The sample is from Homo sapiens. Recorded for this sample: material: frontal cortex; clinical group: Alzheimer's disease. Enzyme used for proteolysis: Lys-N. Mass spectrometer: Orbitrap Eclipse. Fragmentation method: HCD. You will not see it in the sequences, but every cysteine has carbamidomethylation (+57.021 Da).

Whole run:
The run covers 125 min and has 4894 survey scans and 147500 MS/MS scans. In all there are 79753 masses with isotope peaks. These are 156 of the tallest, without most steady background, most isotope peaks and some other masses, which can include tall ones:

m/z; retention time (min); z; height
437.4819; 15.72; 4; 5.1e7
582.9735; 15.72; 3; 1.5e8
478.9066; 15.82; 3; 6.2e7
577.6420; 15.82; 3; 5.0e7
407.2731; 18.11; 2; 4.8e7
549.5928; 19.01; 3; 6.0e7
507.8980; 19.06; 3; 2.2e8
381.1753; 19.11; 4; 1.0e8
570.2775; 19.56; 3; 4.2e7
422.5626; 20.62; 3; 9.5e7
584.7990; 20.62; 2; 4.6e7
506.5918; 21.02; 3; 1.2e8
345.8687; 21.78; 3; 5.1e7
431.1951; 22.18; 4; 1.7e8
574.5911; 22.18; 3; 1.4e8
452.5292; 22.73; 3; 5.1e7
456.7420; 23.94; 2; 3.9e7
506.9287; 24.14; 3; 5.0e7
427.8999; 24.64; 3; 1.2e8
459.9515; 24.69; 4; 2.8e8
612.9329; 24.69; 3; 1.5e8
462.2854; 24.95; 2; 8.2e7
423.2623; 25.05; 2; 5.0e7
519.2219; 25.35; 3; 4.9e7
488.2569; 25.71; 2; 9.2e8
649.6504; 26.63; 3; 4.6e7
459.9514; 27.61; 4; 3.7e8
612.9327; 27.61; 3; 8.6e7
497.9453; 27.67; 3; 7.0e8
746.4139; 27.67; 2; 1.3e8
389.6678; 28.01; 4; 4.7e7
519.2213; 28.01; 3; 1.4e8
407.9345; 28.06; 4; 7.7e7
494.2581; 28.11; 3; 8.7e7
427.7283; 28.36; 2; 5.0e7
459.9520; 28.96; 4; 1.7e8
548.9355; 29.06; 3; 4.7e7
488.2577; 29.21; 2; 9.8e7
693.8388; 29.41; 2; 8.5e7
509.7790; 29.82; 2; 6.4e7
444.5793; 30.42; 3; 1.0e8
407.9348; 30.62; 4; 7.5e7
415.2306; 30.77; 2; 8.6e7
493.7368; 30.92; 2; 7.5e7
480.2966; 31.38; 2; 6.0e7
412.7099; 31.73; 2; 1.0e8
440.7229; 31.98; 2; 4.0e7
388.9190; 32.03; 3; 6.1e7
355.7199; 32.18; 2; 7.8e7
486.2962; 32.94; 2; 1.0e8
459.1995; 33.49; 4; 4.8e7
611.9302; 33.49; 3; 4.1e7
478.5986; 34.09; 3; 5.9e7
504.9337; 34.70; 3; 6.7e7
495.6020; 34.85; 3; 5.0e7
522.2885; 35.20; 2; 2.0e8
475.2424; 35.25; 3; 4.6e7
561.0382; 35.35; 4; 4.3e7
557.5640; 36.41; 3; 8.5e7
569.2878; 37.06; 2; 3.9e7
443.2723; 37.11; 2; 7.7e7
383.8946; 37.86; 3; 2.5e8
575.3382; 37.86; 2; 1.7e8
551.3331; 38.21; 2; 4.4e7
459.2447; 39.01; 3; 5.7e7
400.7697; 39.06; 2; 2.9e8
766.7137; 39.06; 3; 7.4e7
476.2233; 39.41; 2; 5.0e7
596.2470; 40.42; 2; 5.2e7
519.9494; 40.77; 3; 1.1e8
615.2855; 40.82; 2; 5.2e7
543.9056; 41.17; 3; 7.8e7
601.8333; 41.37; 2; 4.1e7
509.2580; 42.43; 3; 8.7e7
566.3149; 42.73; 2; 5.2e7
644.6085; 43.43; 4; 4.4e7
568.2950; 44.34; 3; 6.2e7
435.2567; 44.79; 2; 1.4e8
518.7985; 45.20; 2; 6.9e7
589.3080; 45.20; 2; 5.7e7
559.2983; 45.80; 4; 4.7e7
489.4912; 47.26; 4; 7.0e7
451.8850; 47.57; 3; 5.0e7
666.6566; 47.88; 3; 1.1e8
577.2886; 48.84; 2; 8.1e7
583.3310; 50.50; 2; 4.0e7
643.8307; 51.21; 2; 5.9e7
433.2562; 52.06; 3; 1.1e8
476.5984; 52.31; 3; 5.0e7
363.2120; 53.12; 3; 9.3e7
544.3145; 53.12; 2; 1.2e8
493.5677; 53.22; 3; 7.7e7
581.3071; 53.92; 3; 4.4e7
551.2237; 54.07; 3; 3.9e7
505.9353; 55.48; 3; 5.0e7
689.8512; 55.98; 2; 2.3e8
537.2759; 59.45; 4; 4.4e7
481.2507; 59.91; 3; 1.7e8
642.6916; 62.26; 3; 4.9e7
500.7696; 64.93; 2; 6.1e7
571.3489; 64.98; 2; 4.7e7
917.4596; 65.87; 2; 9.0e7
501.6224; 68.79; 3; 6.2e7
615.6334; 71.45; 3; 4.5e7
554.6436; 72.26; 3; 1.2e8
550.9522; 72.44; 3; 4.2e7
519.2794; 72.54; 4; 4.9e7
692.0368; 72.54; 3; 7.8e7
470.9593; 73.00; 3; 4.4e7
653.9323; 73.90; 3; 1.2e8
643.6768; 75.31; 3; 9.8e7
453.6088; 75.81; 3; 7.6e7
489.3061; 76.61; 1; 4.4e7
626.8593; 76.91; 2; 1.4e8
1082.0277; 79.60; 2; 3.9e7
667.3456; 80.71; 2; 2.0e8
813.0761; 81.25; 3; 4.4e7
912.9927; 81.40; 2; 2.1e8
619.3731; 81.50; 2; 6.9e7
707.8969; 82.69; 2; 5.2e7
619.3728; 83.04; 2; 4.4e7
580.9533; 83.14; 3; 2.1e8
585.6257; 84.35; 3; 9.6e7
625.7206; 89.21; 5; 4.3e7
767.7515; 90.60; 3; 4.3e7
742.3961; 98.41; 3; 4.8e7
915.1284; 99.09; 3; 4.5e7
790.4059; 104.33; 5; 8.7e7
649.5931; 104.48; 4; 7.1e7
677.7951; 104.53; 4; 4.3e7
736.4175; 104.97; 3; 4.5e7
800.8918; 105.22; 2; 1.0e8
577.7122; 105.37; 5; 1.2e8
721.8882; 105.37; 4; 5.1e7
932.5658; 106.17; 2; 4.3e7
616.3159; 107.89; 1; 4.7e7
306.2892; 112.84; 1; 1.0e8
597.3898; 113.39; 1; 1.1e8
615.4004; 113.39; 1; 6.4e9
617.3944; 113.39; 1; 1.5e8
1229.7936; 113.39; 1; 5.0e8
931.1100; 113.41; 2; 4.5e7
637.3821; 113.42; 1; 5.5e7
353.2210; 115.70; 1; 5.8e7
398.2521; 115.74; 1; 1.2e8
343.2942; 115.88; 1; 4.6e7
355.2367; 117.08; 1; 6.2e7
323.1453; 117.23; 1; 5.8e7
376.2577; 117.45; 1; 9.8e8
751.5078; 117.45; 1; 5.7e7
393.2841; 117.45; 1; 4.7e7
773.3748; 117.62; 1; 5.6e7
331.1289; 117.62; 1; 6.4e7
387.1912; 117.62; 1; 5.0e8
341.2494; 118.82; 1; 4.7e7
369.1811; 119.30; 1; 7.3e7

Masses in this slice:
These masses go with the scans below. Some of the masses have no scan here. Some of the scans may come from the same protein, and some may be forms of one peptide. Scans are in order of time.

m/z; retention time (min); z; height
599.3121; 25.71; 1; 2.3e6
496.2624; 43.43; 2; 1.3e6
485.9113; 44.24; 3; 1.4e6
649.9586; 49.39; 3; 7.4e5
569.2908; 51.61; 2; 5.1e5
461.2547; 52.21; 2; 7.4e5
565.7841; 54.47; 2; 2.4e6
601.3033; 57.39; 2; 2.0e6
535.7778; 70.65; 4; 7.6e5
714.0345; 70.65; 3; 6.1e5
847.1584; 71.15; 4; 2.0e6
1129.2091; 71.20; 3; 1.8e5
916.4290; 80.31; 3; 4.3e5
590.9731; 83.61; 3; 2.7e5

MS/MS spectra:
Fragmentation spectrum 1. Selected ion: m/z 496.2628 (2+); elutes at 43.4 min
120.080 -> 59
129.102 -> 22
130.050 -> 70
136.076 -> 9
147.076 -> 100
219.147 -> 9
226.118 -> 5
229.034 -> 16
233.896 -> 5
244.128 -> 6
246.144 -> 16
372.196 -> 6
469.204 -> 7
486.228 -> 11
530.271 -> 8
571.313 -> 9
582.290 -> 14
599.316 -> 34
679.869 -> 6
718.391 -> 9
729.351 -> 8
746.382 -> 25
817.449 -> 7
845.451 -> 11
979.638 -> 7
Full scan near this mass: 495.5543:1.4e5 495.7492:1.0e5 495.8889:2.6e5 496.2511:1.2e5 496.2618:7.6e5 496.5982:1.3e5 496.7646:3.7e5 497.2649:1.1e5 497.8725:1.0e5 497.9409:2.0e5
Sequence: KDQNIFVQ (99%)
Source protein: Biliverdin reductase A (BLVRA, P53004)
Fragment ions: 120.08 [immonium F], 130.05 [y1-17], 147.08 [y1], 226.12 [b2-18], 244.13 [b2], 246.14 [y2], 469.20 [b4-17], 486.23 [b4], 582.29 [b5-17], 599.32 [b5], 718.39 [a6], 729.35 [b6-17], 746.38 [b6], 817.45 [a7], 845.45 [b7]

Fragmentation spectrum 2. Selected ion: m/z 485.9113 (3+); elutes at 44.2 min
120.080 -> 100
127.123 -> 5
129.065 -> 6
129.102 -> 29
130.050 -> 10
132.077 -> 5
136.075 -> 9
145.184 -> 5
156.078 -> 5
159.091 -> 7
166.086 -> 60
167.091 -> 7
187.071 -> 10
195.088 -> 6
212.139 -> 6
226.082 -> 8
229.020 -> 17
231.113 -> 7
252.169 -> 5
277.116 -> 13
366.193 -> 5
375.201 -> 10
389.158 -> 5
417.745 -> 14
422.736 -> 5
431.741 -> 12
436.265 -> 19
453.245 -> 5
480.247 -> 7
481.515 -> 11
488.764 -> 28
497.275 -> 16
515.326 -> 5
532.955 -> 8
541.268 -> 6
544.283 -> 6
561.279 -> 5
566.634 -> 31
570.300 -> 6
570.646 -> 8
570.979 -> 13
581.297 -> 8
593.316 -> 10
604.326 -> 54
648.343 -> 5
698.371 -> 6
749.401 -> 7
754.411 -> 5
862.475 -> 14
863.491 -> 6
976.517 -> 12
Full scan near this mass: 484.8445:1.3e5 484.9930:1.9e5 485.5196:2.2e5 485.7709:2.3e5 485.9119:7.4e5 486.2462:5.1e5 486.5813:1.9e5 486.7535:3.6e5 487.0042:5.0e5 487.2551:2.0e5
Sequence: KLGHPDTLNQGEF (99%)
Source protein: Protein S100-A9 (S100A9, P06702)
Fragment ions: 120.08 [immonium F], 166.09 [y1], 167.09 [int. GH-28], 187.07 [int. GE], 195.09 [int. GH], 277.12 [y2-18], 366.19 [b7-18^2], 375.20 [b7^2], 422.74 [b8-18^2], 431.74 [b8^2], 436.27 [b4], 480.25 [b9-17^2], 488.76 [b9^2], 544.28 [b10-17^2], 581.30 [b11^2], 648.34 [b6], 862.48 [b8], 976.52 [b9]

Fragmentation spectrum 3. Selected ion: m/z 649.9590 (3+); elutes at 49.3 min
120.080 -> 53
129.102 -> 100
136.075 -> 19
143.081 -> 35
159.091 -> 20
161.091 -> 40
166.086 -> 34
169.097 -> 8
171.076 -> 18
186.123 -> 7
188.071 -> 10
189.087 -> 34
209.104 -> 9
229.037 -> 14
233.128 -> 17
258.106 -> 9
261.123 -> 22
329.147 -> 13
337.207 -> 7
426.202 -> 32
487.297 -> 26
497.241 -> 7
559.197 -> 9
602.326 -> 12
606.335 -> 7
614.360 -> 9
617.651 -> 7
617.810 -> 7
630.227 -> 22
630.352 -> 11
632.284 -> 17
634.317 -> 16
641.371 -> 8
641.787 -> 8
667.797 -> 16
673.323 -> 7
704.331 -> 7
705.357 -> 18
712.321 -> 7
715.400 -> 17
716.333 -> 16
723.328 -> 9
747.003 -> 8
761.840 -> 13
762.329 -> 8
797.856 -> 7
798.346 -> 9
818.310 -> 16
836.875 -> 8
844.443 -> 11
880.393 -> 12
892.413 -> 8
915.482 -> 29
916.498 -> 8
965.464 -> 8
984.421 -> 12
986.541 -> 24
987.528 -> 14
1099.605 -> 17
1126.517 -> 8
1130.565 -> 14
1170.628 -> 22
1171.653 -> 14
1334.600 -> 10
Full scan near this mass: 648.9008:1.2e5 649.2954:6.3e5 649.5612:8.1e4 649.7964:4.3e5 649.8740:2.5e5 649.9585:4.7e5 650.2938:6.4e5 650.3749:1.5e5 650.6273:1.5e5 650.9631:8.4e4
Sequence: STSSSCHAPAVTQHAPYF (90%)
Source protein: Thioredoxin-dependent peroxide reductase, mitochondrial (PRDX3, P30048)
Fragment ions: 120.08 [immonium F], 136.08 [immonium Y], 161.09 [a2], 166.09 [y1], 171.08 [b2-18], 189.09 [b2], 258.11 [b3-18], 329.15 [y2], 426.20 [y3], 497.24 [y4], 761.84 [b15^2], 818.31 [b8], 836.88 [y15^2], 880.39 [y16^2], 1130.57 [y10]

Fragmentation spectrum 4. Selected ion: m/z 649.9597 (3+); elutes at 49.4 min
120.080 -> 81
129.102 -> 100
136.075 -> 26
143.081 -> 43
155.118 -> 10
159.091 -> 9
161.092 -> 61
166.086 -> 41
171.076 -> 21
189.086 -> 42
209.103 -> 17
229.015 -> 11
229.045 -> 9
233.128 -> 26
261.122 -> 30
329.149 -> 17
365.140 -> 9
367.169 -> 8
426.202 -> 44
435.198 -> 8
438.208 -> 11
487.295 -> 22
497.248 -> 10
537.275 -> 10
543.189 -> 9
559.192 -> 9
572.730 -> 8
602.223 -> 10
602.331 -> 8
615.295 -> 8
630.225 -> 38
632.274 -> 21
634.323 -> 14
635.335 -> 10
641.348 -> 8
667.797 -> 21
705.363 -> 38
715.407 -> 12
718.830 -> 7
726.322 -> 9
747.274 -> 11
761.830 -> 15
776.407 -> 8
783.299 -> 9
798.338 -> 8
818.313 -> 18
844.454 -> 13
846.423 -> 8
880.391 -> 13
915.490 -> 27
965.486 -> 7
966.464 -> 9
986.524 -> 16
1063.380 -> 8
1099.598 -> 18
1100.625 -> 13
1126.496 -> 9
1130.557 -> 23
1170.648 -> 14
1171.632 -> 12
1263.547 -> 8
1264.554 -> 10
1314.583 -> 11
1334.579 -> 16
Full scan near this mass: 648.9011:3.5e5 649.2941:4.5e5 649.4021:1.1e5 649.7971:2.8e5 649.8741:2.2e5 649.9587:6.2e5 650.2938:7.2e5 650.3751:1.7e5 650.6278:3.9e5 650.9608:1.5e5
The same precursor as scan 3 and at about the same time. Recurring here: scan 3's b8, b15^2, y1, y2, y3, y4, y10 and y16^2.
Sequence: STSSSCHAPAVTQHAPYF (90%)
Source protein: Thioredoxin-dependent peroxide reductase, mitochondrial (PRDX3, P30048)
Fragment ions: 120.08 [immonium F], 136.08 [immonium Y], 161.09 [a2], 166.09 [y1], 171.08 [b2-18], 189.09 [b2], 329.15 [y2], 365.14 [b7-18^2], 367.17 [int. TQH], 426.20 [y3], 438.21 [int. TQHA], 497.25 [y4], 726.32 [b14^2], 747.27 [b7], 761.83 [b15^2], 818.31 [b8], 880.39 [y16^2], 1130.56 [y10], 1314.58 [b13]

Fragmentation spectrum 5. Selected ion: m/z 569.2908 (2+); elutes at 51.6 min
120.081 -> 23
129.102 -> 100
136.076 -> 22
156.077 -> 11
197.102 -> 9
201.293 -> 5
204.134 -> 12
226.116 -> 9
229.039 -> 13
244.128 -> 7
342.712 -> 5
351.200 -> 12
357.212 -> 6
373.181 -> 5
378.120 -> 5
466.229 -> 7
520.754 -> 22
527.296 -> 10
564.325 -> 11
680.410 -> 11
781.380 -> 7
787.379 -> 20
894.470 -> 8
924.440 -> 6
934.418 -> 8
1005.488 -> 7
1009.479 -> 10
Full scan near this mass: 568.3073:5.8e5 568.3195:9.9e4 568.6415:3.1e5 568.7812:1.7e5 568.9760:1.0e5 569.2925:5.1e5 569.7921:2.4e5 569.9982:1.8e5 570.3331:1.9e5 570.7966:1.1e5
Sequence: KDLSLDDFKG (99%)
Source protein: Thioredoxin-dependent peroxide reductase, mitochondrial (PRDX3, P30048)
Fragment ions: 120.08 [immonium F], 204.13 [y2], 226.12 [b2-18], 244.13 [b2], 351.20 [y3], 357.21 [b3], 466.23 [y4], 781.38 [y7], 787.38 [b7], 1009.48 [y9]

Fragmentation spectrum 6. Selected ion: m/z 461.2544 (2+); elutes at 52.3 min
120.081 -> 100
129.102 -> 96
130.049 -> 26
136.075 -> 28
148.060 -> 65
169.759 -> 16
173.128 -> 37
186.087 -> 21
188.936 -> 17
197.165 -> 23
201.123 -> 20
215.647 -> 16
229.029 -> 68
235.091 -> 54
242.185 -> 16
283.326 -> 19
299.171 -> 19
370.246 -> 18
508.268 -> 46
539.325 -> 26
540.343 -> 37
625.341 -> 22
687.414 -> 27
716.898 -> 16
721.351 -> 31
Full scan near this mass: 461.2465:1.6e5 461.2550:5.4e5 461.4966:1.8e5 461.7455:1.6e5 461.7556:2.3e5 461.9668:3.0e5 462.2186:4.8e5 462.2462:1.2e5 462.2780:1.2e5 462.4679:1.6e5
Sequence: KLLGQFSE (85%); else other (15%)
Source protein: Biliverdin reductase A (BLVRA, P53004)
Fragment ions: 120.08 [immonium F], 130.05 [y1-18], 148.06 [y1], 235.09 [y2], 242.19 [b2], 299.17 [int. LGQ], 540.34 [b5], 687.41 [b6]

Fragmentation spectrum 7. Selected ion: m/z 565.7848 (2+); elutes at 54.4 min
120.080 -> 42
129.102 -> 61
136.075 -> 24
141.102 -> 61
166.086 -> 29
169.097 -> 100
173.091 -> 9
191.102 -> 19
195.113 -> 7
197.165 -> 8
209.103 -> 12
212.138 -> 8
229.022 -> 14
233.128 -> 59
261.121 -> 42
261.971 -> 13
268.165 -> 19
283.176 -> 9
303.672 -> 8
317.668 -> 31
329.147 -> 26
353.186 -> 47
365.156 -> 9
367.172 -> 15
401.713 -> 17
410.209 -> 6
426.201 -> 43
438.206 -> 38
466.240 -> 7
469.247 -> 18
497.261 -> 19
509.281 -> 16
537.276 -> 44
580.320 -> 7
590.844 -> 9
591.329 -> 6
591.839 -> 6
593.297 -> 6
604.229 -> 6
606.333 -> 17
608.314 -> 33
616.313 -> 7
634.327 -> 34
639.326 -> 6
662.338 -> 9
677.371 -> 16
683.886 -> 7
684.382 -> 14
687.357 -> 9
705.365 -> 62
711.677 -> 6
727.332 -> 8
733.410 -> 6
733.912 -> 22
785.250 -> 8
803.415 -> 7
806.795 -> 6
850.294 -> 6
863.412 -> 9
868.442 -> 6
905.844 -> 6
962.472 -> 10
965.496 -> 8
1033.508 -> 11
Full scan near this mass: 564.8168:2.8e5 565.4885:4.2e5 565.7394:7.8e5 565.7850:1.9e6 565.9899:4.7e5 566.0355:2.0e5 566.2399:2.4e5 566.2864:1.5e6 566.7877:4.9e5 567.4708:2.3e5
Against scan 3, this peptide measures about 817.30 Da lighter. The peaks in common include that scan's y1, y2 and y3. Shifted by that mass, divided by the ion's charge: that scan's b15^2 to 353.19 (b7^2 here).
Sequence: PAVTQHAPYF (99%)
Source protein: Thioredoxin-dependent peroxide reductase, mitochondrial (PRDX3, P30048)
Fragment ions: 120.08 [immonium F], 136.08 [immonium Y], 141.10 [a2], 166.09 [y1], 169.10 [b2], 209.10 [int. HA], 233.13 [int. PY-28], 261.12 [int. PY], 268.17 [b3], 317.67 [b6^2], 329.15 [y2], 353.19 [b7^2], 367.17 [int. TQH], 401.71 [b8^2], 426.20 [y3], 438.21 [int. TQHA], 466.24 [int. VTQH], 606.33 [a6], 616.31 [b6-18], 634.33 [b6], 677.37 [a7], 687.36 [b7-18], 705.37 [b7], 962.47 [y8], 1033.51 [y9]

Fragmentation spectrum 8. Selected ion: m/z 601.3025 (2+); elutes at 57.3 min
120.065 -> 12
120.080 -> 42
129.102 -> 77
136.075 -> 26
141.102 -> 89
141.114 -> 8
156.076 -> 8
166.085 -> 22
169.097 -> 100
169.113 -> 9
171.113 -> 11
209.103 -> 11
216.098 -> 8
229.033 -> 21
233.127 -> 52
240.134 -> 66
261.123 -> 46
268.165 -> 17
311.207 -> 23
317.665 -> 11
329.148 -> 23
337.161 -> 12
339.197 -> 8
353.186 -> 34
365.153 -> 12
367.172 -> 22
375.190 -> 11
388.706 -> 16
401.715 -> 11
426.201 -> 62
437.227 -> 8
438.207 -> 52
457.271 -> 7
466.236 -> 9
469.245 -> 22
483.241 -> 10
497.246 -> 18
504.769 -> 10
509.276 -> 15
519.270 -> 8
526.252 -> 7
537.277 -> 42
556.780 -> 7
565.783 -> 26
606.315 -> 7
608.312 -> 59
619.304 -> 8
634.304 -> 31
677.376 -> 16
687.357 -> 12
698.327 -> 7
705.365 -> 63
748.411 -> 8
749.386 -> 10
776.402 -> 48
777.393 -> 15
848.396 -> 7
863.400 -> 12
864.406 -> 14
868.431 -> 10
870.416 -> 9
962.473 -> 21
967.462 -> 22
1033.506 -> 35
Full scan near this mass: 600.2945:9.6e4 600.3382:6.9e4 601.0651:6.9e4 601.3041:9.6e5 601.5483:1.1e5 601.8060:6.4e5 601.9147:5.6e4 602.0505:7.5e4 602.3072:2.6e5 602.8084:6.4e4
Compared with scan 7, the neutral mass is about 71.04 Da heavier. Recurring here: scan 7's y1, y2, y3, y8 and y9. Moved by the same mass, divided by the ion's charge: scan 7's b2 to 240.13 (b3 here), b6 to 705.37 (b7 here), b6^2 to 353.19 (b7^2 here), b7 to 776.40 (b8 here), b7^2 to 388.71 (b8^2 here).
Sequence: APAVTQHAPYF (99%)
Source protein: Thioredoxin-dependent peroxide reductase, mitochondrial (PRDX3, P30048)
Fragment ions: 120.08 [immonium F], 136.08 [immonium Y], 141.10 [a2], 166.09 [y1], 169.10 [b2], 171.11 [int. AV], 209.10 [int. HA], 233.13 [int. PY-28], 240.13 [b3], 261.12 [int. PY], 268.17 [int. PAV], 329.15 [y2], 337.16 [int. QHA], 353.19 [b7^2], 367.17 [int. TQH], 388.71 [b8^2], 426.20 [y3], 437.23 [b9^2], 438.21 [int. TQHA], 466.24 [int. VTQH], 556.78 [y10-18^2], 565.78 [y10^2], 687.36 [b7-18], 705.37 [b7], 748.41 [a8], 776.40 [b8], 863.40 [y7], 962.47 [y8], 1033.51 [y9]

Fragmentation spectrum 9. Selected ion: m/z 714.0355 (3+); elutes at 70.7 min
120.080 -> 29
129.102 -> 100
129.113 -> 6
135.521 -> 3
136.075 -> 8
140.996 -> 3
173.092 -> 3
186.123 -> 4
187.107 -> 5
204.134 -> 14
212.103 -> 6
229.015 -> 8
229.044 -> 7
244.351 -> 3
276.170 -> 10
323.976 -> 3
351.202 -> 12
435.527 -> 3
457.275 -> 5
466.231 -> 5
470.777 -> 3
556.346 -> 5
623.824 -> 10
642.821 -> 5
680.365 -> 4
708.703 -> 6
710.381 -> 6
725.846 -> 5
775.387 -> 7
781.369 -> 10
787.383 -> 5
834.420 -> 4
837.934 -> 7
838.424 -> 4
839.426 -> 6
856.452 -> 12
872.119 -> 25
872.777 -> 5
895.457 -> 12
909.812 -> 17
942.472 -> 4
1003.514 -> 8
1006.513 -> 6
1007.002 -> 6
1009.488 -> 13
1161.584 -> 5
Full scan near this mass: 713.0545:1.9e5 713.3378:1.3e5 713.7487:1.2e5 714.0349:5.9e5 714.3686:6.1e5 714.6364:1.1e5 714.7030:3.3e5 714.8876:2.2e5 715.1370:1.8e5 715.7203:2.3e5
Compared with scan 5, this peptide measures about 1002.52 Da heavier. Shared peaks include scan 5's y2, y3, y4, y7 and y9.
Sequence: KGTAVVNGEFKDLSLDDFKG (99%)
Source protein: Thioredoxin-dependent peroxide reductase, mitochondrial (PRDX3, P30048)
Fragment ions: 120.08 [immonium F], 173.09 [int. TA], 186.12 [b2], 187.11 [y2-17], 204.13 [y2], 276.17 [int. FK], 351.20 [y3], 457.28 [b5], 466.23 [y4], 556.35 [b6], 623.82 [b12^2], 642.82 [y11^2], 680.37 [b13^2], 710.38 [b8-17], 781.37 [y7], 837.93 [b16^2], 839.43 [b9-17], 856.45 [b9], 895.46 [b17^2], 1003.51 [b10], 1006.51 [y19^2], 1009.49 [y9]

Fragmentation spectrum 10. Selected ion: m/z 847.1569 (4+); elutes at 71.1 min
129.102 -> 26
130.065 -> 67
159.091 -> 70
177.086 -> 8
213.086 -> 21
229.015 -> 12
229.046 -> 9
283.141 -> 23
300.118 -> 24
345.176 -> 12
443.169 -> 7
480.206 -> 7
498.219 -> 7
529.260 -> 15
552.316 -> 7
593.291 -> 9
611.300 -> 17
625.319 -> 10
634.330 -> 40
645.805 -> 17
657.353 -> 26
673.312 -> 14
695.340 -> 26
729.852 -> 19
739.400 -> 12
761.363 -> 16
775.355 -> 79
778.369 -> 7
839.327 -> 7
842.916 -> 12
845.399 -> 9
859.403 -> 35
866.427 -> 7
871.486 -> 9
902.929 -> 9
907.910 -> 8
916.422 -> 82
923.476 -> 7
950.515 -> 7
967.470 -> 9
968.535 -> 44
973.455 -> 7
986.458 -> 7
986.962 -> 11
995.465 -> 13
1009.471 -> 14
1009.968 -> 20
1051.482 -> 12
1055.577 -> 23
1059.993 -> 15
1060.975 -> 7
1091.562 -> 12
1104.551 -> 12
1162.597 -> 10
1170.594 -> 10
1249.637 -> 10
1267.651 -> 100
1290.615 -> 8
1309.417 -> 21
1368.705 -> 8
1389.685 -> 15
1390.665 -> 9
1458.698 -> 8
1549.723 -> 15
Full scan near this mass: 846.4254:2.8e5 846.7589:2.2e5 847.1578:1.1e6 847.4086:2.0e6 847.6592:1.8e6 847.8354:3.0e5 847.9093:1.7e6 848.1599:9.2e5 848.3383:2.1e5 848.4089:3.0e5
Sequence: KAFQYVETHGEVCPANWTPDSPTIKPSPAAS (99%)
Source protein: Thioredoxin-dependent peroxide reductase, mitochondrial (PRDX3, P30048)
Fragment ions: 159.09 [immonium W], 177.09 [y2], 213.09 [int. PD], 283.14 [int. PAN], 300.12 [int. PDS], 345.18 [y4], 443.17 [int. CPAN], 498.22 [int. PDSPT], 529.26 [y6], 611.30 [int. PDSPTI], 625.32 [y13-18^2], 634.33 [y13^2], 645.81 [b11^2], 657.35 [y7], 673.31 [b17^3], 695.34 [b12^2], 775.36 [b13^2], 842.92 [prec-17^4], 859.40 [b15^2], 866.43 [b7], 871.49 [y9], 907.91 [b16-17^2], 916.42 [b16^2], 950.52 [y10-18], 967.47 [b8], 968.54 [y10], 1009.47 [b17^2], 1009.97 [b17^2 iso1], 1051.48 [b18-17^2], 1055.58 [y11], 1059.99 [b18^2], 1104.55 [b9], 1170.59 [y12], 1249.64 [y13-18], 1267.65 [y13], 1290.62 [b11], 1368.71 [y14], 1389.69 [b12], 1549.72 [b13]

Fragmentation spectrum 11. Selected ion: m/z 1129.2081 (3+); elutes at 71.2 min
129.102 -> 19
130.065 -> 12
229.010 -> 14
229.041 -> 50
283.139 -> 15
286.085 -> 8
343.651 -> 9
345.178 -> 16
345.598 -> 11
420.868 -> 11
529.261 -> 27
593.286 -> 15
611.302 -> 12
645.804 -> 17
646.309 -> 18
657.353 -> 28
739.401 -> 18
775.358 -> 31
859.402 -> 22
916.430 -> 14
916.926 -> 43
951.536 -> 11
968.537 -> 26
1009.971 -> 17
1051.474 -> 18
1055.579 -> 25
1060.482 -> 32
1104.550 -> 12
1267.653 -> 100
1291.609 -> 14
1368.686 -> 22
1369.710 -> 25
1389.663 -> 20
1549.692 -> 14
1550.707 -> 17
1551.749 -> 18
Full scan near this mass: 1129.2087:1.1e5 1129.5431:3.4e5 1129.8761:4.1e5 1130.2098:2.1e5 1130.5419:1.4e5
Same neutral mass as scan 10, in a different charge state and at about the same time. The peaks in common include that scan's b16^2, y4, y6, y7, y10, y11, y13 and y14.
Sequence: KAFQYVETHGEVCPANWTPDSPTIKPSPAAS (90%)
Source protein: Thioredoxin-dependent peroxide reductase, mitochondrial (PRDX3, P30048)
Fragment ions: 283.14 [int. PAN], 345.18 [y4], 529.26 [y6], 611.30 [int. PDSPTI], 645.80 [b11^2], 646.31 [b11^2 iso1], 657.35 [y7], 775.36 [b13^2], 859.40 [b15^2], 916.43 [b16^2], 968.54 [y10], 1051.47 [b18-17^2], 1055.58 [y11], 1104.55 [b9], 1267.65 [y13], 1368.69 [y14], 1389.66 [b12], 1549.69 [b13], 1550.71 [b13 iso1]

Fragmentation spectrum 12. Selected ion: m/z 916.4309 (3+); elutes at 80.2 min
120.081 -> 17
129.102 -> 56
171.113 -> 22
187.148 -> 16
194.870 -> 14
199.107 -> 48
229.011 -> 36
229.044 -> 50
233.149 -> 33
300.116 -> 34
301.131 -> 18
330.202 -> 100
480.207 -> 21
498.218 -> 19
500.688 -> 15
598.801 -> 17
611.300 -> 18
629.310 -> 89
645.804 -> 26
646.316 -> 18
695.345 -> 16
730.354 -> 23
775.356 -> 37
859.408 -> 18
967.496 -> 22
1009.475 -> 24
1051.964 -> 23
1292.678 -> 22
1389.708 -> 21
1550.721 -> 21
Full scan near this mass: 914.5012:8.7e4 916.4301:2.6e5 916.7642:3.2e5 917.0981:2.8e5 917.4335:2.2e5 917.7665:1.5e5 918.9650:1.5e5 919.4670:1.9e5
Relative to scan 10, the neutral mass is about 638.33 Da lighter. The peaks in common include scan 10's b11^2, b12^2, b13^2, b15^2 and b17^2. Shifted by that mass: scan 10's y10 to 330.20 (y3 here), y13 to 629.31 (y6 here).
Sequence: KAFQYVETHGEVCPANWTPDSPTI (90%)
Source protein: Thioredoxin-dependent peroxide reductase, mitochondrial (PRDX3, P30048)
Fragment ions: 120.08 [immonium F], 171.11 [int. TP-28], 199.11 [int. TP], 233.15 [y2], 300.12 [int. PDS], 301.13 [int. NW], 330.20 [y3], 498.22 [int. PDSPT], 611.30 [y6-18], 629.31 [y6], 645.80 [b11^2], 695.35 [b12^2], 730.35 [y7], 775.36 [b13^2], 859.41 [b15^2], 967.50 [b8], 1009.48 [b17^2]

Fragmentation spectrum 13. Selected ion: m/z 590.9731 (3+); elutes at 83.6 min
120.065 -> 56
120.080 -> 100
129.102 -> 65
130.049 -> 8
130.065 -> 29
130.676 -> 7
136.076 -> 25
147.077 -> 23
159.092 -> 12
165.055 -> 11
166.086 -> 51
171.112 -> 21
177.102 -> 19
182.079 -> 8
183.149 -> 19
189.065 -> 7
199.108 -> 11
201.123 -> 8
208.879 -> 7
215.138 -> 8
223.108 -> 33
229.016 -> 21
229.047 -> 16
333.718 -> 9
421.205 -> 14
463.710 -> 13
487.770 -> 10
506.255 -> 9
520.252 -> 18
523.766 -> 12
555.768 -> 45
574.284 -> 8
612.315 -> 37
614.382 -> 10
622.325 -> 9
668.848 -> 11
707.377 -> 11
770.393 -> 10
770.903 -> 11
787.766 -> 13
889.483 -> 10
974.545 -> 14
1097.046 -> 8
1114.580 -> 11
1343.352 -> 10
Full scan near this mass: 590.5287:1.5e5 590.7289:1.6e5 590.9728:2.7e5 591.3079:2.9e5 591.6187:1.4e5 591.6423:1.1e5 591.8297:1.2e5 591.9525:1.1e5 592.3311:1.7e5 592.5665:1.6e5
Sequence: KN[+0.9840]GGLGHM[+15.9949]NIALLSDLT (85%); else KNGGLGHM[+15.9949]N[+0.9840]IALLSDLT (5%)
The doubt is over which residue is modified.
Source protein: Thioredoxin-dependent peroxide reductase, mitochondrial (PRDX3, P30048)
Fragment ions, assuming the first: 120.07 [y1], 215.14 [y2-18], 463.71 [b9^2], 520.25 [b10^2], 555.77 [b11^2], 612.32 [b12^2], 622.33 [y11^2], 668.85 [b13^2], 707.38 [y13^2]

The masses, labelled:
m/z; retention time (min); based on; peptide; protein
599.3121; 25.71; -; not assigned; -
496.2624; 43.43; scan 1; KDQNIFVQ; BLVRA
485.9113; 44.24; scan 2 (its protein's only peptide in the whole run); KLGHPDTLNQGEF; S100A9 (rests on one peptide)
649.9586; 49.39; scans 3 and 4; STSSSCHAPAVTQHAPYF; PRDX3
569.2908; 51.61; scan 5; KDLSLDDFKG; PRDX3
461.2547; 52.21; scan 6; KLLGQFSE; BLVRA
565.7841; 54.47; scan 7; PAVTQHAPYF; PRDX3
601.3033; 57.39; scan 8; APAVTQHAPYF; PRDX3
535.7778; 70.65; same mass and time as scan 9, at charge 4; KGTAVVNGEFKDLSLDDFKG; PRDX3
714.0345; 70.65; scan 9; KGTAVVNGEFKDLSLDDFKG; PRDX3
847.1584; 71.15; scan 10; KAFQYVETHGEVCPANWTPDSPTIKPSPAAS; PRDX3
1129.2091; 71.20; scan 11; KAFQYVETHGEVCPANWTPDSPTIKPSPAAS; PRDX3
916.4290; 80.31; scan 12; KAFQYVETHGEVCPANWTPDSPTI; PRDX3
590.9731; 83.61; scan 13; KN[+0.9840]GGLGHM[+15.9949]NIALLSDLT (site uncertain); PRDX3

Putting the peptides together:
- Scans 1 and 6: 2 peptides of Biliverdin reductase A (BLVRA, P53004). These scans cover residues 253-268 of its 296 residues.
- Scans 3, 4, 5, 7, 8, 9, 10, 11, 12 and 13: 8 peptides of Thioredoxin-dependent peroxide reductase, mitochondrial (PRDX3, P30048). These scans cover residues 55-92, 149-165 and 217-247 of its 256 residues.